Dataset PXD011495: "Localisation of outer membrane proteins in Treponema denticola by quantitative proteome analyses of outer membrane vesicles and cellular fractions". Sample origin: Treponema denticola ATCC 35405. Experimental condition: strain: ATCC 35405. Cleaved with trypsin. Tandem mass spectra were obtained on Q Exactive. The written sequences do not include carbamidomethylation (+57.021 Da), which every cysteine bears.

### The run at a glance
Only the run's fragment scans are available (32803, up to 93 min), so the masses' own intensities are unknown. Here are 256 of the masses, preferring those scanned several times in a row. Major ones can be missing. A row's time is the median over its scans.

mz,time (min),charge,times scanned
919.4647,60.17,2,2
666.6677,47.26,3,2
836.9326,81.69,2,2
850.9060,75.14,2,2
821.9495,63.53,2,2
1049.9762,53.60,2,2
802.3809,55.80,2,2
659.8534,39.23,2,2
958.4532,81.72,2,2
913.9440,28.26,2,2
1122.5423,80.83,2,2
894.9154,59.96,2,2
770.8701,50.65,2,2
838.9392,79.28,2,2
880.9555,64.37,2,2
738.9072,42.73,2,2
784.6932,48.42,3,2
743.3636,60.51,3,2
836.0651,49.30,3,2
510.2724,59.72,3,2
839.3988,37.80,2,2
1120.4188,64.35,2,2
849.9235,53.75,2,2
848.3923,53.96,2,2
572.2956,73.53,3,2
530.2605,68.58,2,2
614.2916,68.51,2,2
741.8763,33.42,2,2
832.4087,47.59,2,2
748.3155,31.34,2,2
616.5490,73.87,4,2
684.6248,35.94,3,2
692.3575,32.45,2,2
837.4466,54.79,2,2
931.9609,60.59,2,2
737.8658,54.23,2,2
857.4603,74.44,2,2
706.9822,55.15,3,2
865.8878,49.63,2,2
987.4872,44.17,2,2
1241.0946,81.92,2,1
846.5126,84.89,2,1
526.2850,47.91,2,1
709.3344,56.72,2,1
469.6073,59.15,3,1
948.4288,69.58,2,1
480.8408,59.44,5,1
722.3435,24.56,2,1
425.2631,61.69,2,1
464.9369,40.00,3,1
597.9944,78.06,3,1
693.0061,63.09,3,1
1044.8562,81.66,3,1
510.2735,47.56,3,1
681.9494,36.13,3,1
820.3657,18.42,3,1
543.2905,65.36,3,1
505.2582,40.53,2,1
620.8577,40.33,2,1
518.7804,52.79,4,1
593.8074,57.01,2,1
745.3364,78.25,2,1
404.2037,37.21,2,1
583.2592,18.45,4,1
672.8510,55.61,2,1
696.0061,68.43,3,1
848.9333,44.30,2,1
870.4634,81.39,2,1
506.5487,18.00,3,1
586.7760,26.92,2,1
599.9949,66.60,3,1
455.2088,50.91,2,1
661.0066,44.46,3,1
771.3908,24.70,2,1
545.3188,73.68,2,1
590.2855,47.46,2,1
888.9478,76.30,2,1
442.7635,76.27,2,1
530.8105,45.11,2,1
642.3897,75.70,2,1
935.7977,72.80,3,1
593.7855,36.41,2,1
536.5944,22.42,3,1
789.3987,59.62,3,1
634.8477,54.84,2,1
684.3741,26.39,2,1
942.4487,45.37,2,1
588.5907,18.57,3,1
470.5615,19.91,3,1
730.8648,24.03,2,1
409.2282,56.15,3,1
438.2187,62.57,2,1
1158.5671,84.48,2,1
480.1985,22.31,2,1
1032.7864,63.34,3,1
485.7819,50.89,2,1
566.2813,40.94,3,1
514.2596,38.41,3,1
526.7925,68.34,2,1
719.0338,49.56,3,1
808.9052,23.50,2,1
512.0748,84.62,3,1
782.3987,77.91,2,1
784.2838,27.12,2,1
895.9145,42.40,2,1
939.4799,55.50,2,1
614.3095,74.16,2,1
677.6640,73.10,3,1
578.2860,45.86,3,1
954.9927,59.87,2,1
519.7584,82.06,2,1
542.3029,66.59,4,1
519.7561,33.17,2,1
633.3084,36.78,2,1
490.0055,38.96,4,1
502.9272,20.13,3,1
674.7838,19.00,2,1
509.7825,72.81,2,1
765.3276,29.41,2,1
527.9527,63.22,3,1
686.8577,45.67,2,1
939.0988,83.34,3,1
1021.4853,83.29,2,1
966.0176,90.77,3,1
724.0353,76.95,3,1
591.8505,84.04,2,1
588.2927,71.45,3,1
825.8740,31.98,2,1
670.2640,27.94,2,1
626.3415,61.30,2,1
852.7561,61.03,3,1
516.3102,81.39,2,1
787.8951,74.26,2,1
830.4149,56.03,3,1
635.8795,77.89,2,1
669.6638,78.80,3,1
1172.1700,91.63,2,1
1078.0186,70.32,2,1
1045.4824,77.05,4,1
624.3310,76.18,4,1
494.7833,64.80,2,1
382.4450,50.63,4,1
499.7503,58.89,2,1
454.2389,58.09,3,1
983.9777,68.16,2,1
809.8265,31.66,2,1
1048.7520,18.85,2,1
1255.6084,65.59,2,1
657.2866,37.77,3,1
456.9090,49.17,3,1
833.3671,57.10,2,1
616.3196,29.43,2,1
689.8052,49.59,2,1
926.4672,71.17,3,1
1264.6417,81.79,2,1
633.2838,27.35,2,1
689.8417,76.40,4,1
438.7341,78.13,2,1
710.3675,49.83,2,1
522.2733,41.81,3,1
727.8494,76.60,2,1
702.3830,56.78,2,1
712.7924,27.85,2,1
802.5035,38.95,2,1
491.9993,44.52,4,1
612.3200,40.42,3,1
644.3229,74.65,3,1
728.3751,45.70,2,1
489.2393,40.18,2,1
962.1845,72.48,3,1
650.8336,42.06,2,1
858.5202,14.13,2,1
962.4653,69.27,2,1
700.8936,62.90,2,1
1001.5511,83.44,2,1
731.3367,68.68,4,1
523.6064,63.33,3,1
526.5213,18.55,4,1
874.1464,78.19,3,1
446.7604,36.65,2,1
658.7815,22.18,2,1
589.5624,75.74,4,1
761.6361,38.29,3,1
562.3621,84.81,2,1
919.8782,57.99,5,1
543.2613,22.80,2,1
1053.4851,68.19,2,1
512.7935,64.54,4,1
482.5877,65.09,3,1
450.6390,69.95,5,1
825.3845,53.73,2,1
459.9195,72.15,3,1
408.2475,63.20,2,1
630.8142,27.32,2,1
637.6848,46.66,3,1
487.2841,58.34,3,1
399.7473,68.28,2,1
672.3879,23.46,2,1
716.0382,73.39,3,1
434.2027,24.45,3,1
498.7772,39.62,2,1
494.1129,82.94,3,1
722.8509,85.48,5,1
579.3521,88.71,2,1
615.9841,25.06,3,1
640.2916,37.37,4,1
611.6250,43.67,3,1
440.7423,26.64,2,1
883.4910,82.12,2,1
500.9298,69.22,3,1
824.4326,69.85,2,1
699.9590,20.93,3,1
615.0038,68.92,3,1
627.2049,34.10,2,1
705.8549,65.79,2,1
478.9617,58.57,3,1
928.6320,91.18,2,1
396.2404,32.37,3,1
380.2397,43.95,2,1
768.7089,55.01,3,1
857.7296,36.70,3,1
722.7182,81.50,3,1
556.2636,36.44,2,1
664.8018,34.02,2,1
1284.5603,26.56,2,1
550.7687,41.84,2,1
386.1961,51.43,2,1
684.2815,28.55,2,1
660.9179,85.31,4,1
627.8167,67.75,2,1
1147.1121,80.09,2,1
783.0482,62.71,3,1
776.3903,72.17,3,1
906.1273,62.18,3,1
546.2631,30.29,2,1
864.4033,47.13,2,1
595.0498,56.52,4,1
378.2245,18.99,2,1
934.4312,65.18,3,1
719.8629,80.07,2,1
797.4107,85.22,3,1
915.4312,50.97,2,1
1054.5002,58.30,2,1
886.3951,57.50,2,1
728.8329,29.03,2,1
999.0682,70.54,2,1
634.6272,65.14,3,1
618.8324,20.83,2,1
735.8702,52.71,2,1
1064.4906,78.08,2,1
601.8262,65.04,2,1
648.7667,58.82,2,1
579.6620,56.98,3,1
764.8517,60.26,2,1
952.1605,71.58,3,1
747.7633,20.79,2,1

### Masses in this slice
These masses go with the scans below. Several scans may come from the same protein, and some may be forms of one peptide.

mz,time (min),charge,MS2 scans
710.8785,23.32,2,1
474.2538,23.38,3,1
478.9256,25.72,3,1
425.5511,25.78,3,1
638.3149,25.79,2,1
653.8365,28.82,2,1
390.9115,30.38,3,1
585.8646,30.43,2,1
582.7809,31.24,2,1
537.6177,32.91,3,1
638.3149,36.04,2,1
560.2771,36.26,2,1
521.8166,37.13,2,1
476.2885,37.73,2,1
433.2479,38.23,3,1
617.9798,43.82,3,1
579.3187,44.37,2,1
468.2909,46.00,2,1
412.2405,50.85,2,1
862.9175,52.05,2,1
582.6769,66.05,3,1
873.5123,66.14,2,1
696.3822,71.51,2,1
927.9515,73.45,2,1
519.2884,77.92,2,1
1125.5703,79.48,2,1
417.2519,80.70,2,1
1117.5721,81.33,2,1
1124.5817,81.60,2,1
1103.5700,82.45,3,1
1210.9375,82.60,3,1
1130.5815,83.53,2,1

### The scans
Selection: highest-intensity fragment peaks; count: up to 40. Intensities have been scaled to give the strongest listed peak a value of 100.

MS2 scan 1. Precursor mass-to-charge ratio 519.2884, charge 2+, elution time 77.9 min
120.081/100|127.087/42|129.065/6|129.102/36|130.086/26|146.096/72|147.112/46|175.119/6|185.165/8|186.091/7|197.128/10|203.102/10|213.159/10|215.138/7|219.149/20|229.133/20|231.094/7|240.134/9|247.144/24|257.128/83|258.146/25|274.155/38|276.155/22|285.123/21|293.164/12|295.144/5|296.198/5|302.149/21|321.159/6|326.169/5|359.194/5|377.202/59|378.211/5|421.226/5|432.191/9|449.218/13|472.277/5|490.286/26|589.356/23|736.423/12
Ions assigned: {"147.112": "y1", "276.155": "y2", "377.202": "y3", "490.286": "y4", "589.356": "y5", "736.423": "y6", "302.149": "b2", "449.218": "b3", "129.102": "y1-H2O", "130.086": "y1-NH3", "258.146": "y2-H2O", "359.194": "y3-H2O", "472.277": "y4-H2O", "285.123": "b2-NH3", "432.191": "b3-NH3", "127.087": "a1", "274.155": "a2", "421.226": "a3", "185.165": "int VI-CO", "197.128": "int IT-H2O", "213.159": "int VI", "215.138": "int IT", "219.149": "int FV-CO", "247.144": "int FV", "295.144": "int FF", "120.081": "F immonium"}
Match: [+26.0157]-QFFVITEK
Confidence: moderate
Source protein: peptidylprolyl isomerase (TDE_1658, Q73M52), if the peptide is right

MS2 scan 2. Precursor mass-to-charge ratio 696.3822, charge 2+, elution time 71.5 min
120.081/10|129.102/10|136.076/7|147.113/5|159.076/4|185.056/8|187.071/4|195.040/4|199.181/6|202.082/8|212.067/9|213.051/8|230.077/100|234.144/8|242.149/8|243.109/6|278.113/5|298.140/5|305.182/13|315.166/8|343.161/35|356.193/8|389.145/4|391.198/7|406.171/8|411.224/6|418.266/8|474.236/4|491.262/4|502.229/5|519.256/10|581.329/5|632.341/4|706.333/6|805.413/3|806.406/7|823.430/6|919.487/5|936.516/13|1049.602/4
Ions assigned: {"147.113": "y1", "234.144": "y2", "305.182": "y3", "418.266": "y4", "581.329": "y5", "823.430": "y7", "936.516": "y8", "1049.602": "y9", "230.077": "b2", "343.161": "b3", "129.102": "y1-H2O", "805.413": "y7-H2O", "806.406": "y7-NH3", "919.487": "y8-NH3", "212.067": "b2-H2O", "213.051": "b2-NH3", "202.082": "a2", "315.166": "a3", "159.076": "int AS", "242.149": "int IQ", "243.109": "int QN", "278.113": "int NY", "356.193": "int IQN", "391.198": "int NYI", "406.171": "int QNY", "519.256": "int IQNY", "136.076": "Y immonium"}
Match: DNLIIQNYIASK
Confidence: very high
Source protein: peptidylprolyl isomerase (TDE_1658, Q73M52)

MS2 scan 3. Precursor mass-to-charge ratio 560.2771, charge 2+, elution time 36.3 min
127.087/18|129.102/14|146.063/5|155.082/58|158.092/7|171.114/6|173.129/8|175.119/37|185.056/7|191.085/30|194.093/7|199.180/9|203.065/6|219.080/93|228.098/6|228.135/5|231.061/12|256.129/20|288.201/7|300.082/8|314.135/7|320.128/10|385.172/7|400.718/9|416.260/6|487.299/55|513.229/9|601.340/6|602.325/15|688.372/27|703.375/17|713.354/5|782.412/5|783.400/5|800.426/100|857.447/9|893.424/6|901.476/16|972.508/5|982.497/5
Ions assigned: {"175.119": "y1", "288.201": "y2", "416.260": "y3", "487.299": "y4", "602.325": "y5", "703.375": "y6", "800.426": "y7", "400.718": "y7^2", "901.476": "y8", "972.508": "y9", "219.080": "b2", "320.128": "b3", "158.092": "y1-NH3", "782.412": "y7-H2O", "783.400": "y7-NH3", "155.082": "b2-CH4SO", "256.129": "b3-CH4SO", "191.085": "a2", "314.135": "int PTD", "385.172": "int PTDA", "513.229": "int PTDAQ"}
Match: M[+15.9949]ATPTDAQIR
Confidence: very high
Source protein: peptidylprolyl isomerase (TDE_1658, Q73M52)

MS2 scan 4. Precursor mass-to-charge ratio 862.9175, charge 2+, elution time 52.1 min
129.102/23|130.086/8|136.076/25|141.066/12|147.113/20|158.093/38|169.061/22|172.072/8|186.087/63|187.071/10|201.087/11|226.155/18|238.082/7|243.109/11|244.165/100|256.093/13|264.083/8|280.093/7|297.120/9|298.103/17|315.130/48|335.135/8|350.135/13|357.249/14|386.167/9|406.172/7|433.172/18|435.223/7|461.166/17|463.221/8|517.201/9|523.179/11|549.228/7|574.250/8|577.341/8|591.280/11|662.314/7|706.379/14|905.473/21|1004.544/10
Ions assigned: {"147.113": "y1", "244.165": "y2", "357.249": "y3", "706.379": "y6", "905.473": "y8", "1004.544": "y9", "186.087": "b2", "315.130": "b3", "386.167": "b4", "129.102": "y1-H2O", "130.086": "y1-NH3", "226.155": "y2-H2O", "169.061": "b2-NH3", "297.120": "b3-H2O", "298.103": "b3-NH3", "158.093": "a2", "172.072": "int GN", "187.071": "int EG", "201.087": "int AE", "243.109": "int AGN", "335.135": "int GNY", "350.135": "int EGY", "406.172": "int AGNY", "463.221": "int EGYI", "136.076": "Y immonium"}
Match: NAEAGNYVAQEGYIPK selected as M+1
Confidence: very high
Source protein: peptidylprolyl isomerase (TDE_1658, Q73M52)

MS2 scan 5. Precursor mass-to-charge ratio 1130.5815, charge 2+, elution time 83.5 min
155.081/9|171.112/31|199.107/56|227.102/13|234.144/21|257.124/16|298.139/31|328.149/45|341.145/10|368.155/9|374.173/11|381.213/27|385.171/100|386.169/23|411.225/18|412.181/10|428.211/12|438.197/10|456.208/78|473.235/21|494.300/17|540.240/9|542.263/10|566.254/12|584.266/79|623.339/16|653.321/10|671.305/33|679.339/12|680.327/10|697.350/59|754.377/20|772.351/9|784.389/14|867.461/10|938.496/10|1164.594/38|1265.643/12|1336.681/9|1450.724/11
Ions assigned: {"234.144": "y2", "381.213": "y3", "494.300": "y4", "623.339": "y5", "754.377": "y6", "867.461": "y7", "938.496": "y8", "1164.594": "y10", "1265.643": "y11", "1336.681": "y12", "1450.724": "y13", "199.107": "b2", "328.149": "b3", "385.171": "b4", "456.208": "b5", "584.266": "b6", "697.350": "b7", "438.197": "b5-H2O", "566.254": "b6-H2O", "679.339": "b7-H2O", "680.327": "b7-NH3", "171.112": "a2", "428.211": "a5", "227.102": "int PE", "257.124": "int GAQ", "298.139": "int PEA", "374.173": "int LME", "386.169": "int EGAQ", "411.225": "int PEAL", "542.263": "int PEALM", "671.305": "int PEALME"}
Match: [+26.0157]-TAEGAQLLNATPEALMEIFSK
Confidence: high
Source protein: peptidylprolyl isomerase (TDE_1658, Q73M52)

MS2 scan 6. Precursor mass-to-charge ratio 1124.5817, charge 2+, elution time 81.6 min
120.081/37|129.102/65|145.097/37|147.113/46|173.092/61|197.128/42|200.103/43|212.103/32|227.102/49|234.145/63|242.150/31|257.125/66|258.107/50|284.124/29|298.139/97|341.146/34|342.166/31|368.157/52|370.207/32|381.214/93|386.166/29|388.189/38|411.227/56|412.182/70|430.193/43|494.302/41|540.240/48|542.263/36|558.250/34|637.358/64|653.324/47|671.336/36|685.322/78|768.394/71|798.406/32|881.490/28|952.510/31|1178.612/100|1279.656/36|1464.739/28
Against scan 5, the neutral mass is about 12.00 Da lighter. Recurring here: that scan's y2, y3 and y4.
Ions assigned: {"147.113": "y1", "234.145": "y2", "381.214": "y3", "494.302": "y4", "637.358": "y5", "768.394": "y6", "952.510": "y8", "1178.612": "y10", "1279.656": "y11", "1464.739": "y13", "173.092": "b2", "430.193": "b5", "558.250": "b6", "671.336": "b7", "129.102": "y1-H2O", "284.124": "b3-H2O", "341.146": "b4-H2O", "412.182": "b5-H2O", "540.240": "b6-H2O", "653.324": "b7-H2O", "145.097": "a2", "200.103": "int AQ", "227.102": "int PE", "242.150": "int QL", "257.125": "int GAQ", "258.107": "int AEG", "298.139": "int PEA", "370.207": "int GAQL", "386.166": "int EGAQ", "388.189": "int LME[+14.0157]", "411.227": "int PEAL", "542.263": "int PEALM", "685.322": "int PEALME[+14.0157]", "120.081": "F immonium"}
Match: TAEGAQLLNATPEALME[+14.0157]IFSK
Confidence: high
Source protein: peptidylprolyl isomerase (TDE_1658, Q73M52)

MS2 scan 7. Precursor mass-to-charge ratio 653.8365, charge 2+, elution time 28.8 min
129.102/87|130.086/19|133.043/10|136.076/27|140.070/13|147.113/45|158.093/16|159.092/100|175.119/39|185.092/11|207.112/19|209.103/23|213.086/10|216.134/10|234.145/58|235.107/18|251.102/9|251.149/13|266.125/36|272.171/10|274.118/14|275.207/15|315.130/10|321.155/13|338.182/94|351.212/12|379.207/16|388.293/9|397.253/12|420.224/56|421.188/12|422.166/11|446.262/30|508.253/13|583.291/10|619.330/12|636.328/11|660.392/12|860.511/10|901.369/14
Ions assigned: {"147.113": "y1", "275.207": "y2", "388.293": "y3", "660.392": "y5", "860.511": "y7", "129.102": "y1-H2O", "130.086": "y1-NH3", "213.086": "b2-NH3", "901.369": "b8-H2O", "133.043": "C(cam) immonium"}
Match: QTGCTVE[+14.0157]ELKK
Confidence: very low
Not ruled out: QTGCTVEE[+14.0157]LKK, very low
These differ only in where the modification sits.
Source protein: peptidylprolyl isomerase (TDE_1658, Q73M52), if the peptide is right

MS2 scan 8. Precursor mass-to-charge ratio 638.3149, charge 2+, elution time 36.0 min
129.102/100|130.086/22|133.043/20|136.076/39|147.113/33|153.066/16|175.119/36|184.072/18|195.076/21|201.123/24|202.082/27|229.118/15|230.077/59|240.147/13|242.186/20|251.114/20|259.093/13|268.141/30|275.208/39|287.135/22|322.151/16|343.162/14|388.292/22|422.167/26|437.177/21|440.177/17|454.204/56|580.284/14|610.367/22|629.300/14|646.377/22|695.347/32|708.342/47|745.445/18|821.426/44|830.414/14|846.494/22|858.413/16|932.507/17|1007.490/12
Ions assigned: {"147.113": "y1", "275.208": "y2", "388.292": "y3", "646.377": "y5", "745.445": "y6", "846.494": "y7", "129.102": "y1-H2O", "130.086": "y1-NH3", "195.076": "b2-H2O", "133.043": "C(cam) immonium"}
Match: [-17.0265]-QTGCTVEELKK
Confidence: very high
Source protein: peptidylprolyl isomerase (TDE_1658, Q73M52)

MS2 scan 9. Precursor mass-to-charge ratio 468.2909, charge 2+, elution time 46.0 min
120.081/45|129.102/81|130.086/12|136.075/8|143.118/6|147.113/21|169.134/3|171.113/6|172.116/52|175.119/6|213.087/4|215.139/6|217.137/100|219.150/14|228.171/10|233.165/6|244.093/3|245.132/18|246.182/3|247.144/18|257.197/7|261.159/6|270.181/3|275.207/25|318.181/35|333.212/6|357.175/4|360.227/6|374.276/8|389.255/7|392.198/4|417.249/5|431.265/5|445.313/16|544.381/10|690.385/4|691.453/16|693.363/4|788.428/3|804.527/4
Ions assigned: {"147.113": "y1", "275.207": "y2", "374.276": "y3", "445.313": "y4", "544.381": "y5", "691.453": "y6", "804.527": "y7", "245.132": "b2", "392.198": "b3", "129.102": "y1-H2O", "130.086": "y1-NH3", "257.197": "y2-H2O", "217.137": "a2", "143.118": "int VA-CO", "171.113": "int VA", "219.150": "int FV-CO", "228.171": "int VK", "233.165": "int LF-CO", "247.144": "int FV", "261.159": "int LF", "270.181": "int VAV", "318.181": "int FVA", "360.227": "int LFV", "417.249": "int FVAV", "431.265": "int LFVA", "120.081": "F immonium"}
Match: MLFVAVKK
Confidence: very high
Source protein: peptidylprolyl isomerase (TDE_1658, Q73M52)

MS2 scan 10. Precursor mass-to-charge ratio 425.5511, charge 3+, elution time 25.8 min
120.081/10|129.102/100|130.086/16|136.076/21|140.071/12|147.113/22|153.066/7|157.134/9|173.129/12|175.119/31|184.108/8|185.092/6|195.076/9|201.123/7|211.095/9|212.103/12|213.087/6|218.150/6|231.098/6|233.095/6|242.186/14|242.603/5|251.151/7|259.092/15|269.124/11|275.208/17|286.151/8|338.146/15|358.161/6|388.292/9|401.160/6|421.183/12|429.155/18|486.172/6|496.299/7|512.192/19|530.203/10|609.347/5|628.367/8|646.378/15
Against scan 8, this peptide measures about 0.98 Da lighter. Shared peaks include scan 8's y1, y2, y3 and y5.
Ions assigned: {"147.113": "y1", "275.208": "y2", "388.292": "y3", "646.378": "y5", "530.203": "b5", "129.102": "y1-H2O", "130.086": "y1-NH3", "628.367": "y5-H2O", "212.103": "b2-H2O", "213.087": "b2-NH3", "269.124": "b3-H2O", "429.155": "b4-H2O", "512.192": "b5-H2O", "358.161": "int VEE"}
Match: QTGCT[-18.0106]VEELKK
Confidence: low
Not ruled out: QT[-18.0106]GCTVEELKK, very low
These differ only in where the modification sits.
Source protein: peptidylprolyl isomerase (TDE_1658, Q73M52)

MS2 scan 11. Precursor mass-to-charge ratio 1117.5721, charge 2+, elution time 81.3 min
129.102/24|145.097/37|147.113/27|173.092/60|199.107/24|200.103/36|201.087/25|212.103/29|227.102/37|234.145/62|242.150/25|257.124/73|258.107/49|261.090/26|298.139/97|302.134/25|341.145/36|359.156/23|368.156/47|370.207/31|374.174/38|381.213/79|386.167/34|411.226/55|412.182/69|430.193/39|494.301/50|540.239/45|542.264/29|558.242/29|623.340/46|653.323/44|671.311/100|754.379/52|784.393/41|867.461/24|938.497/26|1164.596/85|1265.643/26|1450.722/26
Compared with scan 6, the neutral mass is about 14.02 Da lighter. Recurring here: that scan's b2, b5, y1, y2, y3 and y4. Shifted by that mass: scan 6's y5 to 623.340, y6 to 754.379, y8 to 938.497, y10 to 1164.596, y11 to 1265.643.
Ions assigned: {"147.113": "y1", "234.145": "y2", "381.213": "y3", "494.301": "y4", "623.340": "y5", "754.379": "y6", "867.461": "y7", "938.497": "y8", "1164.596": "y10", "1265.643": "y11", "1450.722": "y13", "173.092": "b2", "302.134": "b3", "359.156": "b4", "430.193": "b5", "129.102": "y1-H2O", "341.145": "b4-H2O", "412.182": "b5-H2O", "540.239": "b6-H2O", "653.323": "b7-H2O", "145.097": "a2", "199.107": "int TP", "200.103": "int AQ", "201.087": "int AE", "227.102": "int PE", "242.150": "int QL", "257.124": "int GAQ", "258.107": "int AEG", "261.090": "int ME", "298.139": "int PEA", "370.207": "int GAQL", "374.174": "int LME", "386.167": "int EGAQ", "411.226": "int PEAL", "542.264": "int PEALM", "671.311": "int PEALME"}
Match: TAEGAQLLNATPEALMEIFSK
Confidence: very high
Source protein: peptidylprolyl isomerase (TDE_1658, Q73M52)

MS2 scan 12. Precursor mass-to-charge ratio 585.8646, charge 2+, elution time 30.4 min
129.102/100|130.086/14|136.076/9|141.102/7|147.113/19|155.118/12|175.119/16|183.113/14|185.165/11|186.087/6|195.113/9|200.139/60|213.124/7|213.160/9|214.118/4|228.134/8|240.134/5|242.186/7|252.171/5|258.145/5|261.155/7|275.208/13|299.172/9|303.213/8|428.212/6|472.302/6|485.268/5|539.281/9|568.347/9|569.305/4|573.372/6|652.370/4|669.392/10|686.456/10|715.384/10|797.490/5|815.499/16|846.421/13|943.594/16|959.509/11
Ions assigned: {"147.113": "y1", "275.208": "y2", "573.372": "y5", "686.456": "y6", "815.499": "y7", "943.594": "y8", "472.302": "y8^2", "228.134": "b2", "485.268": "b4", "669.392": "b6", "129.102": "y1-H2O", "130.086": "y1-NH3", "797.490": "y7-H2O", "652.370": "b6-NH3", "200.139": "a2", "299.172": "int IAN", "428.212": "int EIAN"}
Match: NIKEIANIKK
Confidence: very high
Source protein: peptidylprolyl isomerase (TDE_1658, Q73M52)

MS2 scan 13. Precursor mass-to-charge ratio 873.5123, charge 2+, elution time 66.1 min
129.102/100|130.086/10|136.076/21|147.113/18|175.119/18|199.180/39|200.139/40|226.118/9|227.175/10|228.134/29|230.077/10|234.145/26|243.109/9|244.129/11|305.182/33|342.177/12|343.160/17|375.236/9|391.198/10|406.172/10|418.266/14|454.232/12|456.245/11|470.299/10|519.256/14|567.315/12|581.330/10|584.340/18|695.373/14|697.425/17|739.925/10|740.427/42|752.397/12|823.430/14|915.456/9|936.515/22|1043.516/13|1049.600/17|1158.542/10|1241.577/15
Compared with scan 2, this peptide measures about 354.26 Da heavier. Shared peaks include scan 2's y1, y2, y3, y4, y5, y7, y8 and y9. Shifted by that mass: scan 2's b2 to 584.340 (b5 here), b3 to 697.425 (b6 here).
Ions assigned: {"147.113": "y1", "234.145": "y2", "305.182": "y3", "418.266": "y4", "581.330": "y5", "695.373": "y6", "823.430": "y7", "936.515": "y8", "1049.600": "y9", "227.175": "b2", "470.299": "b4", "584.340": "b5", "697.425": "b6", "129.102": "y1-H2O", "130.086": "y1-NH3", "567.315": "b5-NH3", "199.180": "a2", "230.077": "int DN", "243.109": "int QN", "244.129": "int KD", "343.160": "int DNL", "391.198": "int NYI", "406.172": "int QNY", "456.245": "int DNLI", "519.256": "int IQNY", "136.076": "Y immonium"}
Match: IIKDNLIIQNYIASK
Confidence: very high
Source protein: peptidylprolyl isomerase (TDE_1658, Q73M52)
Looks chimeric with: NINVM[+15.9949]DQYTFELSR (2+, m/z 873.41): y1 175.119, b2 228.134, b3 342.177, y3 375.236, y6 752.397, y7 915.456, y8 1043.516, y9 1158.542

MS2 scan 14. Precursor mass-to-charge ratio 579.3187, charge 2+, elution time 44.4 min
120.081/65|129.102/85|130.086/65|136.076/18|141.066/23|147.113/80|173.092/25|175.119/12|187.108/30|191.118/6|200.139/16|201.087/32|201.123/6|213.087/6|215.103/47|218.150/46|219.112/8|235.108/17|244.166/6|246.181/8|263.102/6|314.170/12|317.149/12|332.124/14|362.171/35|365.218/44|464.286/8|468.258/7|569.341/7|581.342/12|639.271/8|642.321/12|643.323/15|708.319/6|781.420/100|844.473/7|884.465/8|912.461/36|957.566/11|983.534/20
Ions assigned: {"147.113": "y1", "246.181": "y2", "844.473": "y7", "201.087": "b2", "314.170": "b3", "569.341": "b5", "781.420": "b7", "912.461": "b8", "129.102": "y1-H2O", "130.086": "y1-NH3", "173.092": "a2", "884.465": "a8", "468.258": "int VRPD"}
Match: GE[+14.0157]LVRPDMVK
Confidence: high
Source protein: peptidylprolyl isomerase (TDE_1658, Q73M52)

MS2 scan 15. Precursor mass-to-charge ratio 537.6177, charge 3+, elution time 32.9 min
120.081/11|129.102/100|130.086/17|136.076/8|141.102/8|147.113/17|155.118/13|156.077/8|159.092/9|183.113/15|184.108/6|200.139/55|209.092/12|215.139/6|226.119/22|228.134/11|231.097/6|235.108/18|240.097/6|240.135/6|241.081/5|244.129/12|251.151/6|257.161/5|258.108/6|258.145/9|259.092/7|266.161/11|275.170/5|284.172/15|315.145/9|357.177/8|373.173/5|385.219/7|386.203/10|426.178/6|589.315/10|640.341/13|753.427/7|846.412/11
Ions assigned: {"147.113": "y1", "284.172": "y2", "640.341": "y5", "753.427": "y6", "244.129": "b2", "373.173": "b3", "129.102": "y1-H2O", "130.086": "y1-NH3", "266.161": "y2-H2O", "226.119": "b2-H2O", "357.177": "int INE"}
Match: DKEEIDKINELHK
Confidence: very high
Source protein: peptidylprolyl isomerase (TDE_1658, Q73M52)

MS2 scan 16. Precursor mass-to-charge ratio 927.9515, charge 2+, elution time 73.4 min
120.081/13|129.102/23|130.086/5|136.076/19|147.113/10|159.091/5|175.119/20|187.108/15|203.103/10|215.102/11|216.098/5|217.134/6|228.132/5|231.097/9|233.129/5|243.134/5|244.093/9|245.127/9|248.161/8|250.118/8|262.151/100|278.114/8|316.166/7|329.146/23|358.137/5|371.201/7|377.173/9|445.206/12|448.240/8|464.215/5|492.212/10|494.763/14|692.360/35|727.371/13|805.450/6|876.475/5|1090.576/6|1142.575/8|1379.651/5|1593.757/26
Ions assigned: {"175.119": "y1", "262.151": "y2", "494.763": "y8^2", "215.102": "b2", "329.146": "b3", "492.212": "b4", "1379.651": "b11", "1593.757": "b13", "245.127": "y2-NH3", "187.108": "a2", "464.215": "a4", "216.098": "int QD-CO", "244.093": "int QD", "250.118": "int NY-CO", "278.114": "int NY", "371.201": "int DRV", "120.081": "F immonium", "136.076": "Y immonium"}
Match: DVNYIFDIQDRVDSR
Confidence: very high
Source protein: peptidylprolyl isomerase (TDE_1658, Q73M52)

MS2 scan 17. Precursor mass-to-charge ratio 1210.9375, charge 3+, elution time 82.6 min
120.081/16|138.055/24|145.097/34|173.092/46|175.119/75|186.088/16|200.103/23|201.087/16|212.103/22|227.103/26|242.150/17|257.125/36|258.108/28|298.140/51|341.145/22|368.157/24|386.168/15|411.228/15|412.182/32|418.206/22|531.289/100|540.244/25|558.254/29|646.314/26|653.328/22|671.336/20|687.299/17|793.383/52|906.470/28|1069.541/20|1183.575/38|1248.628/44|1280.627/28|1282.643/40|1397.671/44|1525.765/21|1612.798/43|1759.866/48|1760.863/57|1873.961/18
Ions assigned: {"175.119": "y1", "418.206": "y3", "531.289": "y4", "646.314": "y5", "793.383": "y6", "906.470": "y7", "1069.541": "y8", "1183.575": "y9", "1282.643": "y10", "1397.671": "y11", "1525.765": "y12", "1612.798": "y13", "1759.866": "y14", "173.092": "b2", "558.254": "b6", "671.336": "b7", "1280.627": "b24^2", "341.145": "b4-H2O", "412.182": "b5-H2O", "540.244": "b6-H2O", "653.328": "b7-H2O", "145.097": "a2", "186.088": "int NA", "200.103": "int AQ", "201.087": "int AE", "227.103": "int PE", "242.150": "int QL", "257.125": "int GAQ", "258.108": "int AEG", "298.140": "int PEA", "386.168": "int EGAQ", "687.299": "int PEALM[+15.9949]E", "120.081": "F immonium", "1760.863": "y14+i"}
Match: TAEGAQLLNATPEALM[+15.9949]EIFSKDVNYIFDIQDR selected as M+2
Confidence: very high
Source protein: peptidylprolyl isomerase (TDE_1658, Q73M52)

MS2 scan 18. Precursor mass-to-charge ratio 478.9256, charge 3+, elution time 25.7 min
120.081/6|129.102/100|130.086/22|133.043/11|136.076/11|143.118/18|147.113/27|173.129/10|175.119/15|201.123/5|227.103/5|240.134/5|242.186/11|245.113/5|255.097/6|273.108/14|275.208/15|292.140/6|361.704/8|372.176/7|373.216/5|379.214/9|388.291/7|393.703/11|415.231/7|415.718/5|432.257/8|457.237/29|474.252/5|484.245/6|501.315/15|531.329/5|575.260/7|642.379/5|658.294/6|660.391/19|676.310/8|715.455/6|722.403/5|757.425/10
Ions assigned: {"147.113": "y1", "275.208": "y2", "388.291": "y3", "660.391": "y5", "415.231": "b4", "575.260": "b5", "676.310": "b6", "129.102": "y1-H2O", "130.086": "y1-NH3", "642.379": "y5-H2O", "240.134": "b2-NH3", "120.081": "b2-H2O^2", "658.294": "b6-H2O", "372.176": "int VE[+14.0157]E", "133.043": "C(cam) immonium"}
Match: KQTGCTVE[+14.0157]ELKK
Confidence: low
Not ruled out: KQTGCTVEE[+14.0157]LKK, low
These differ only in where the modification sits.
Source protein: peptidylprolyl isomerase (TDE_1658, Q73M52)

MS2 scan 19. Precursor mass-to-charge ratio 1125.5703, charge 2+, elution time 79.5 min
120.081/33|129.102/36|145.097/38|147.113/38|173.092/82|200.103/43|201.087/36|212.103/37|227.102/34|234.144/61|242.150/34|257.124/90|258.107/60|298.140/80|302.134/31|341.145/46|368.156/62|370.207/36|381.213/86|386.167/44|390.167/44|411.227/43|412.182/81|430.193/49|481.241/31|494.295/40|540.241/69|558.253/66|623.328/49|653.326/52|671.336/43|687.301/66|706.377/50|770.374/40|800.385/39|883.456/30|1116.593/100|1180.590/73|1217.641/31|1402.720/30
Relative to scan 11, this peptide measures about 16.00 Da heavier. Recurring here: scan 11's b2, b3, b5, y1, y2, y3 and y4. Moved by the same mass: that scan's y6 to 770.374, y7 to 883.456, y10 to 1180.590.
Ions assigned: {"147.113": "y1", "234.144": "y2", "381.213": "y3", "494.295": "y4", "770.374": "y6", "883.456": "y7", "1180.590": "y10", "173.092": "b2", "302.134": "b3", "430.193": "b5", "558.253": "b6", "671.336": "b7", "129.102": "y1-H2O", "706.377": "y6-CH4SO", "1116.593": "y10-CH4SO", "1217.641": "y11-CH4SO", "1402.720": "y13-CH4SO", "341.145": "b4-H2O", "412.182": "b5-H2O", "540.241": "b6-H2O", "653.326": "b7-H2O", "145.097": "a2", "200.103": "int AQ", "201.087": "int AE", "227.102": "int PE", "242.150": "int QL", "257.124": "int GAQ", "258.107": "int AEG", "298.140": "int PEA", "370.207": "int GAQL", "386.167": "int EGAQ", "390.167": "int LM[+15.9949]E", "687.301": "int PEALM[+15.9949]E", "120.081": "F immonium"}
Match: TAEGAQLLNATPEALM[+15.9949]EIFSK
Confidence: very high
Source protein: peptidylprolyl isomerase (TDE_1658, Q73M52)

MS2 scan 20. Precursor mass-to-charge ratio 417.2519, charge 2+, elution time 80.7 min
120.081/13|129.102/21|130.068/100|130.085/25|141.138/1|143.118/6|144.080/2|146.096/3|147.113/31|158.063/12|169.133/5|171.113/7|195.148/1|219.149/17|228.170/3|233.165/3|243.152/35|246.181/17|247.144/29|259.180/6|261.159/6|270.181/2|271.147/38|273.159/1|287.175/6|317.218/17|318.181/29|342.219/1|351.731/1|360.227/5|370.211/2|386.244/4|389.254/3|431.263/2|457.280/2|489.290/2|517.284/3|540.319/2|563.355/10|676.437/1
Ions assigned: {"147.113": "y1", "246.181": "y2", "317.218": "y3", "563.355": "y5", "676.437": "y6", "158.063": "b1", "271.147": "b2", "517.284": "b4", "129.102": "y1-H2O", "130.085": "y1-NH3", "228.170": "y2-H2O", "130.068": "a1", "243.152": "a2", "489.290": "a4", "143.118": "int VA-CO", "171.113": "int VA", "219.149": "int FV-CO", "233.165": "int LF-CO", "247.144": "int FV", "261.159": "int LF", "270.181": "int VAV", "318.181": "int FVA", "360.227": "int LFV", "431.263": "int LFVA", "120.081": "F immonium"}
Match: [+26.0157]-MLFVAVK
Confidence: high
Source protein: peptidylprolyl isomerase (TDE_1658, Q73M52)

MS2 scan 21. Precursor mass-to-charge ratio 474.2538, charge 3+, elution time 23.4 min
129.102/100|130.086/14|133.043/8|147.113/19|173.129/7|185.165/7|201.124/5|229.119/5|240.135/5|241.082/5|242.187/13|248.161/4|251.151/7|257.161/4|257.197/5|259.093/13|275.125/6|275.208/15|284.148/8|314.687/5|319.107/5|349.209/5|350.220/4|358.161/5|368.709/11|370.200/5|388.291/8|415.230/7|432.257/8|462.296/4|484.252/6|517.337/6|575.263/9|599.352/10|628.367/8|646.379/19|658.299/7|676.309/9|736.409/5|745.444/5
Compared with scan 8, the neutral mass is about 145.12 Da heavier. Recurring here: scan 8's y1, y2, y3, y5 and y6.
Ions assigned: {"147.113": "y1", "275.208": "y2", "388.291": "y3", "517.337": "y4", "646.379": "y5", "745.444": "y6", "257.161": "b2", "415.230": "b4", "575.263": "b5", "676.309": "b6", "129.102": "y1-H2O", "130.086": "y1-NH3", "257.197": "y2-H2O", "628.367": "y5-H2O", "314.687": "y5-H2O^2", "240.135": "b2-NH3", "658.299": "b6-H2O", "319.107": "int TGC", "358.161": "int VEE", "133.043": "C(cam) immonium"}
Match: KQTGCTVEELKK
Confidence: very high
Source protein: peptidylprolyl isomerase (TDE_1658, Q73M52)
Looks chimeric with: VLHHLTTK (2+, m/z 474.78): y2 248.161, y3 349.209, b3 350.220, y4 462.296, y5 599.352, y6 736.409

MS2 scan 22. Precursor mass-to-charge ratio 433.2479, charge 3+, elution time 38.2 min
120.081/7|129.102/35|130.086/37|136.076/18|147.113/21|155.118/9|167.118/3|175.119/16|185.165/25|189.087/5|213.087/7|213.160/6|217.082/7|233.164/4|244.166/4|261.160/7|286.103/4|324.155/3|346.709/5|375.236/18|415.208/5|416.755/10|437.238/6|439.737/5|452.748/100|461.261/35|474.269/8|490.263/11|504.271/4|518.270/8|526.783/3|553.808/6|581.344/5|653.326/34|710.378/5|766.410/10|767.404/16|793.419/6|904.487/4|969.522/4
Ions assigned: {"147.113": "y1", "155.118": "b1", "461.261": "b8^2", "526.783": "b9^2", "129.102": "y1-H2O", "130.086": "y1-NH3", "324.155": "b3-NH3", "437.238": "b4-NH3", "346.709": "b6-NH3^2", "904.487": "b8-NH3", "452.748": "b8-NH3^2", "518.270": "b9-NH3^2", "185.165": "int LV-CO", "213.087": "int PD", "213.160": "int LV"}
Match: [+26.0157]-KGELVRPDMVK
Confidence: very low
Source protein: peptidylprolyl isomerase (TDE_1658, Q73M52), if the peptide is right

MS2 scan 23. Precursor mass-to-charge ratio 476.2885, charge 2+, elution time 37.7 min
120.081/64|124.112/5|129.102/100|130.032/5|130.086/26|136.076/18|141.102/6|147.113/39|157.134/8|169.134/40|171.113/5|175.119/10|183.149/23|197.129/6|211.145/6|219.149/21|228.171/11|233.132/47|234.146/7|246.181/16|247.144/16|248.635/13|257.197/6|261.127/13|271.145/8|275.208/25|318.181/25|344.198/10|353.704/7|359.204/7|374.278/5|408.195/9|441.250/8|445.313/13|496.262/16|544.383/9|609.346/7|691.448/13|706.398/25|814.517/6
Relative to scan 9, the neutral mass is about 16.00 Da heavier. The peaks in common include scan 9's y1, y2, y3, y4, y5 and y6. Shifted by that mass: scan 9's b2 to 261.127, b3 to 408.195.
Ions assigned: {"147.113": "y1", "275.208": "y2", "374.278": "y3", "445.313": "y4", "544.383": "y5", "691.448": "y6", "261.127": "b2", "408.195": "b3", "129.102": "y1-H2O", "130.086": "y1-NH3", "257.197": "y2-H2O", "197.129": "b2-CH4SO", "344.198": "b3-CH4SO", "233.132": "a2", "318.181": "int FVA", "120.081": "F immonium"}
Match: M[+15.9949]LFVAVKK
Confidence: very high
Source protein: peptidylprolyl isomerase (TDE_1658, Q73M52)

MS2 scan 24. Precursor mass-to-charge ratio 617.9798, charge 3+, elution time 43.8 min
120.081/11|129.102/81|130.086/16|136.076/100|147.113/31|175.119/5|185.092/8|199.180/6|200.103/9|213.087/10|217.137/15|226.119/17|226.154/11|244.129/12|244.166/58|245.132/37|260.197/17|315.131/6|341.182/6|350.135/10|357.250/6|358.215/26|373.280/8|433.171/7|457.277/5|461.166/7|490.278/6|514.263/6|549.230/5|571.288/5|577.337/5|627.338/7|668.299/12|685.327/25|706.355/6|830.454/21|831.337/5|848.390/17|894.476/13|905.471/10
Ions assigned: {"147.113": "y1", "244.166": "y2", "357.250": "y3", "577.337": "y5", "905.471": "y8", "514.263": "b5", "571.288": "b6", "685.327": "b7", "848.390": "b8", "129.102": "y1-H2O", "130.086": "y1-NH3", "226.154": "y2-H2O", "226.119": "b2-NH3", "668.299": "b7-NH3", "200.103": "int AQ", "315.131": "int NAE", "350.135": "int EGY", "136.076": "Y immonium"}
Match: KNAEAGNYVAQEGYIPK
Confidence: very high
Source protein: peptidylprolyl isomerase (TDE_1658, Q73M52)

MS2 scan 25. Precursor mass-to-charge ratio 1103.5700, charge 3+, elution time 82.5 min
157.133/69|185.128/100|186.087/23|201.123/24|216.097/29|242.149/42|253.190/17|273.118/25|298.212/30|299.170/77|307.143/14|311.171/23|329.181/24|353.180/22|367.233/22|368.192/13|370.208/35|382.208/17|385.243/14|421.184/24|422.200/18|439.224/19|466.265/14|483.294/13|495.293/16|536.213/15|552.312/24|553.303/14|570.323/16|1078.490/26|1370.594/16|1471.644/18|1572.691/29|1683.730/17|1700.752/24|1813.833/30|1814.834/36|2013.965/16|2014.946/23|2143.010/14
Ions assigned: {"307.143": "y2", "421.184": "y3", "536.213": "y4", "1078.490": "y9", "1370.594": "y11", "1471.644": "y12", "1572.691": "y13", "1700.752": "y14", "1813.833": "y15", "2013.965": "y17", "185.128": "b2", "298.212": "b3", "385.243": "b4", "570.323": "b6", "1683.730": "y14-NH3", "367.233": "b4-H2O", "495.293": "b5-H2O", "552.312": "b6-H2O", "157.133": "a2", "186.087": "int QG", "201.123": "int LS", "216.097": "int SQ", "242.149": "int IQ", "273.118": "int SQG", "299.170": "int QGL", "311.171": "int LSQ-H2O", "329.181": "int LSQ", "370.208": "int QGLA", "1814.834": "y15+i"}
Match: ALLSQGLALNAIQSIIQTTYEGLRTDDNCK selected as M+2
Confidence: low
Not ruled out: ALLSQGLALN[+0.9840]AIQSIIQTTYEGLRTDDNCK selected as M+1, very low; ALLSQGLALNAIQ[+0.9840]SIIQTTYEGLRTDDNCK selected as M+1, very low
A deamidated peptide is hard to tell from a heavier isotope of the unmodified one.
Source protein: peptidylprolyl isomerase (TDE_1658, Q73M52)

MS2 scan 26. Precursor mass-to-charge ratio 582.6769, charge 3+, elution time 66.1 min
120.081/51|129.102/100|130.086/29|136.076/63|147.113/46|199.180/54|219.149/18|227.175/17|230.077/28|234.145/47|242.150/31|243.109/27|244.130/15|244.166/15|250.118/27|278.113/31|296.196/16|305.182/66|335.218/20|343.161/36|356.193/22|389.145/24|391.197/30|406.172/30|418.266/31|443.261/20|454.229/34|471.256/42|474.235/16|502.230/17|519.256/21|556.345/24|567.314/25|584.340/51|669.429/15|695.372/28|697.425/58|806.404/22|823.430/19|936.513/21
Same neutral mass as scan 13, at another charge and at about the same time. Shared peaks include scan 13's b6, y1, y2, y3, y4, y6, y7 and y8.
Ions assigned: {"147.113": "y1", "234.145": "y2", "305.182": "y3", "418.266": "y4", "695.372": "y6", "823.430": "y7", "936.513": "y8", "227.175": "b2", "584.340": "b5", "697.425": "b6", "129.102": "y1-H2O", "130.086": "y1-NH3", "806.404": "y7-NH3", "567.314": "b5-NH3", "199.180": "a2", "556.345": "a5", "669.429": "a6", "230.077": "int DN", "242.150": "int IQ", "243.109": "int QN", "244.130": "int KD", "250.118": "int NY-CO", "278.113": "int NY", "343.161": "int DNL", "356.193": "int IQN", "391.197": "int NYI", "406.172": "int QNY", "471.256": "int IKDN", "519.256": "int IQNY", "136.076": "Y immonium"}
Match: IIKDNLIIQNYIASK
Confidence: very high
Source protein: peptidylprolyl isomerase (TDE_1658, Q73M52)

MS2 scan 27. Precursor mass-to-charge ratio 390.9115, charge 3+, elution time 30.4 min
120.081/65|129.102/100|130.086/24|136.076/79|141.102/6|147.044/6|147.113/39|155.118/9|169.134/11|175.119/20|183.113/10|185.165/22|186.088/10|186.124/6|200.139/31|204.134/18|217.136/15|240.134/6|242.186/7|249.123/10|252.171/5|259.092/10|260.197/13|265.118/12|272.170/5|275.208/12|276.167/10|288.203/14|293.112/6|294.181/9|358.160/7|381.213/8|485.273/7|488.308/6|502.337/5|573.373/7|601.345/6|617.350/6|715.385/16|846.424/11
The same neutral mass as scan 12, at another charge and at about the same time. Shared peaks include scan 12's b4, y1, y2 and y5.
Ions assigned: {"147.113": "y1", "275.208": "y2", "502.337": "y4", "573.373": "y5", "485.273": "b4", "129.102": "y1-H2O", "130.086": "y1-NH3", "200.139": "a2"}
Match: NIKEIANIKK
Confidence: very high
Source protein: peptidylprolyl isomerase (TDE_1658, Q73M52)

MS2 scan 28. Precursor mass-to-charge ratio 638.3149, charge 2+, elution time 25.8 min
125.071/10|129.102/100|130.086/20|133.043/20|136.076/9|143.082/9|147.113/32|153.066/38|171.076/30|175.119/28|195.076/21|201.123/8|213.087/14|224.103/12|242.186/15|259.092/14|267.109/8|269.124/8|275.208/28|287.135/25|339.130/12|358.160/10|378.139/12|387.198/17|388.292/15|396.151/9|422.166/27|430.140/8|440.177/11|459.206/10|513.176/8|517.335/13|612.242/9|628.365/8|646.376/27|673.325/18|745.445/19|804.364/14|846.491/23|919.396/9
Same precursor as scan 8, but 10 min earlier. Shared peaks include scan 8's y1, y2, y3, y5, y6 and y7.
Ions assigned: {"147.113": "y1", "275.208": "y2", "388.292": "y3", "517.335": "y4", "646.376": "y5", "745.445": "y6", "846.491": "y7", "213.087": "b2", "430.140": "b4", "129.102": "y1-H2O", "130.086": "y1-NH3", "628.365": "y5-H2O", "195.076": "b2-H2O", "513.176": "b5-H2O", "612.242": "b6-H2O", "358.160": "int VEE", "459.206": "int TVEE", "133.043": "C(cam) immonium"}
Match: [-17.0265]-QTGCTVEELKK
Confidence: very high
Source protein: peptidylprolyl isomerase (TDE_1658, Q73M52)

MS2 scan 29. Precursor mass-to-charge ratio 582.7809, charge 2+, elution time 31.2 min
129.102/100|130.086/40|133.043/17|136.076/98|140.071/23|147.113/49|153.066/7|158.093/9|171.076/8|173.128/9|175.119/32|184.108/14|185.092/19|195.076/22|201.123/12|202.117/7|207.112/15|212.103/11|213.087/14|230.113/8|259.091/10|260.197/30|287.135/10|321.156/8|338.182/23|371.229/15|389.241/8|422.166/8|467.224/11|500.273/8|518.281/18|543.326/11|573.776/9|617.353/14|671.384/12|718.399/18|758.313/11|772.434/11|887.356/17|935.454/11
Ions assigned: {"147.113": "y1", "260.197": "y2", "389.241": "y3", "518.281": "y4", "617.353": "y5", "718.399": "y6", "935.454": "y8", "230.113": "b2", "287.135": "b3", "129.102": "y1-H2O", "130.086": "y1-NH3", "371.229": "y3-H2O", "500.273": "y4-H2O", "212.103": "b2-H2O", "213.087": "b2-NH3", "758.313": "b7-H2O", "887.356": "b8-H2O", "202.117": "a2", "573.776": "precursor-H2O^2", "133.043": "C(cam) immonium"}
Match: QTGCTVEELK
Confidence: very high
Source protein: peptidylprolyl isomerase (TDE_1658, Q73M52)

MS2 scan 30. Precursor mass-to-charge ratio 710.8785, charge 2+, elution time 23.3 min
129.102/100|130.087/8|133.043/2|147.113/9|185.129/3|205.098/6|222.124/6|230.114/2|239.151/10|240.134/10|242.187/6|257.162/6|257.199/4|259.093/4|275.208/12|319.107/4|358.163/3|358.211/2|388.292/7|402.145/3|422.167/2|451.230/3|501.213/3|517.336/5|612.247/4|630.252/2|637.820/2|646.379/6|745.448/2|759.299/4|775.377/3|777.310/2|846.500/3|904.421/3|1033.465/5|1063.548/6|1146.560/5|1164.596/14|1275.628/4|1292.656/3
The same neutral mass as scan 21, at another charge and at about the same time. Recurring here: that scan's b2, y1, y2, y3, y4, y5 and y6.
Ions assigned: {"147.113": "y1", "275.208": "y2", "388.292": "y3", "517.336": "y4", "646.379": "y5", "745.448": "y6", "846.500": "y7", "1063.548": "y9", "1164.596": "y10", "1292.656": "y11", "257.162": "b2", "358.211": "b3", "775.377": "b7", "904.421": "b8", "1033.465": "b9", "1146.560": "b10", "637.820": "b11^2", "129.102": "y1-H2O", "130.087": "y1-NH3", "257.199": "y2-H2O", "1275.628": "y11-NH3", "239.151": "b2-H2O", "240.134": "b2-NH3", "230.114": "int QT", "242.187": "int LK", "259.093": "int EE", "319.107": "int TGC", "358.163": "int VEE", "133.043": "C(cam) immonium"}
Match: KQTGCTVEELKK
Confidence: very high
Source protein: peptidylprolyl isomerase (TDE_1658, Q73M52)

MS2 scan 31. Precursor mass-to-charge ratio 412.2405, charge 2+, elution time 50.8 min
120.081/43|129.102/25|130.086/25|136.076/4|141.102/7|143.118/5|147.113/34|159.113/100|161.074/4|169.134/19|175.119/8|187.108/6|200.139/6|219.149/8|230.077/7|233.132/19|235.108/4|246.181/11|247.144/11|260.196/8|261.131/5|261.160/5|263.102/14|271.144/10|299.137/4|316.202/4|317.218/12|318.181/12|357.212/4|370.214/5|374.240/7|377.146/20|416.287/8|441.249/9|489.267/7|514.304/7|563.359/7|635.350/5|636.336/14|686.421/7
Relative to scan 23, the neutral mass is about 128.10 Da lighter. Recurring here: that scan's y1. Moved by the same mass: that scan's y3 to 246.181 (y2 here), y4 to 317.218 (y3 here), y5 to 416.287 (y4 here), y6 to 563.359 (y5 here).
Ions assigned: {"147.113": "y1", "246.181": "y2", "317.218": "y3", "416.287": "y4", "563.359": "y5", "129.102": "y1-H2O", "130.086": "y1-NH3", "514.304": "b5-CH4SO", "233.132": "a2", "318.181": "int FVA", "120.081": "F immonium"}
Match: M[+15.9949]LFVAVK
Confidence: very high
Source protein: peptidylprolyl isomerase (TDE_1658, Q73M52)

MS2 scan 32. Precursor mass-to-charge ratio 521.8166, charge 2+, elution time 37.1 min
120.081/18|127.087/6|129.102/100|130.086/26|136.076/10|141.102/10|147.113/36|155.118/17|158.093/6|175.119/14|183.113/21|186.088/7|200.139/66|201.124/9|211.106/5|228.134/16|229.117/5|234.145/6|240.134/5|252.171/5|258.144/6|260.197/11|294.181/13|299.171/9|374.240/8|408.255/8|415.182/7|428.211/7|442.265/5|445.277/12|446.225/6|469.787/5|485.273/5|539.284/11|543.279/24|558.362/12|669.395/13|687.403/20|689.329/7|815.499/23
Compared with scan 27, the neutral mass is about 128.09 Da lighter. Shared peaks include scan 27's b4 and y1. Moved by the same mass: that scan's y4 to 374.240 (y3 here), y5 to 445.277 (y4 here).
Ions assigned: {"147.113": "y1", "260.197": "y2", "374.240": "y3", "445.277": "y4", "558.362": "y5", "687.403": "y6", "815.499": "y7", "408.255": "y7^2", "228.134": "b2", "485.273": "b4", "669.395": "b6", "129.102": "y1-H2O", "130.086": "y1-NH3", "211.106": "b2-NH3", "200.139": "a2", "158.093": "int AN-CO", "186.088": "int AN", "240.134": "int KE-H2O", "258.144": "int KE", "299.171": "int IAN", "428.211": "int EIAN", "442.265": "int KEIA"}
Match: NIKEIANIK
Confidence: very high
Source protein: peptidylprolyl isomerase (TDE_1658, Q73M52)

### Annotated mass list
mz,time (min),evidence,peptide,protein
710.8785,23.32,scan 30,KQTGCTVEELKK,peptidylprolyl isomerase (Q73M52)
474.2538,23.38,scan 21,KQTGCTVEELKK,peptidylprolyl isomerase (Q73M52)
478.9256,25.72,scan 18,KQTGCTVE[+14.0157]ELKK (site uncertain),peptidylprolyl isomerase (Q73M52)
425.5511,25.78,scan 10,QTGCT[-18.0106]VEELKK (site uncertain),peptidylprolyl isomerase (Q73M52)
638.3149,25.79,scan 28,[-17.0265]-QTGCTVEELKK,peptidylprolyl isomerase (Q73M52)
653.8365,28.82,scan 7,QTGCTVE[+14.0157]ELKK (only a guess),"peptidylprolyl isomerase (Q73M52), if the peptide is right"
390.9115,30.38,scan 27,NIKEIANIKK,peptidylprolyl isomerase (Q73M52)
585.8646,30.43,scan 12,NIKEIANIKK,peptidylprolyl isomerase (Q73M52)
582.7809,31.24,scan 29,QTGCTVEELK,peptidylprolyl isomerase (Q73M52)
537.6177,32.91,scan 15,DKEEIDKINELHK,peptidylprolyl isomerase (Q73M52)
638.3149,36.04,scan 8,[-17.0265]-QTGCTVEELKK,peptidylprolyl isomerase (Q73M52)
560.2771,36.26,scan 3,M[+15.9949]ATPTDAQIR,peptidylprolyl isomerase (Q73M52)
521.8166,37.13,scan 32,NIKEIANIK,peptidylprolyl isomerase (Q73M52)
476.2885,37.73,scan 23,M[+15.9949]LFVAVKK,peptidylprolyl isomerase (Q73M52)
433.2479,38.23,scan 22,[+26.0157]-KGELVRPDMVK (only a guess),"peptidylprolyl isomerase (Q73M52), if the peptide is right"
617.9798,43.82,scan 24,KNAEAGNYVAQEGYIPK,peptidylprolyl isomerase (Q73M52)
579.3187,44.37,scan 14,GE[+14.0157]LVRPDMVK,peptidylprolyl isomerase (Q73M52)
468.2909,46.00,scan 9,MLFVAVKK,peptidylprolyl isomerase (Q73M52)
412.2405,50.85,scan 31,M[+15.9949]LFVAVK,peptidylprolyl isomerase (Q73M52)
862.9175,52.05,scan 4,NAEAGNYVAQEGYIPK selected as M+1,peptidylprolyl isomerase (Q73M52)
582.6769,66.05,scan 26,IIKDNLIIQNYIASK,peptidylprolyl isomerase (Q73M52)
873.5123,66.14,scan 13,IIKDNLIIQNYIASK,peptidylprolyl isomerase (Q73M52)
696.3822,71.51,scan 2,DNLIIQNYIASK,peptidylprolyl isomerase (Q73M52)
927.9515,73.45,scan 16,DVNYIFDIQDRVDSR,peptidylprolyl isomerase (Q73M52)
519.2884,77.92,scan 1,[+26.0157]-QFFVITEK (uncertain),"peptidylprolyl isomerase (Q73M52), if the peptide is right"
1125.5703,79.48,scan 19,TAEGAQLLNATPEALM[+15.9949]EIFSK,peptidylprolyl isomerase (Q73M52)
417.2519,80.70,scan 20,[+26.0157]-MLFVAVK,peptidylprolyl isomerase (Q73M52)
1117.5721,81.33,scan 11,TAEGAQLLNATPEALMEIFSK,peptidylprolyl isomerase (Q73M52)
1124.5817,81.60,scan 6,TAEGAQLLNATPEALME[+14.0157]IFSK,peptidylprolyl isomerase (Q73M52)
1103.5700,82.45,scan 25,ALLSQGLALNAIQSIIQTTYEGLRTDDNCK selected as M+2 (uncertain),peptidylprolyl isomerase (Q73M52)
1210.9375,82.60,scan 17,TAEGAQLLNATPEALM[+15.9949]EIFSKDVNYIFDIQDR selected as M+2,peptidylprolyl isomerase (Q73M52)
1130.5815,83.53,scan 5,[+26.0157]-TAEGAQLLNATPEALMEIFSK,peptidylprolyl isomerase (Q73M52)

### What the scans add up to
- Scans 2, 3, 4, 5, 6, 8, 9, 10, 11, 12, 13, 14, 15, 16, 17, 18, 19, 20, 21, 23, 24, 25, 26, 27, 28, 29, 30, 31 and 32: 18 peptides of peptidylprolyl isomerase (TDE_1658, Q73M52). These scans cover residues 131-157, 165-174, 182-199, 203-215, 220-281 and 315-344 of its 358 residues. Scans 1, 7 and 22 may belong here too.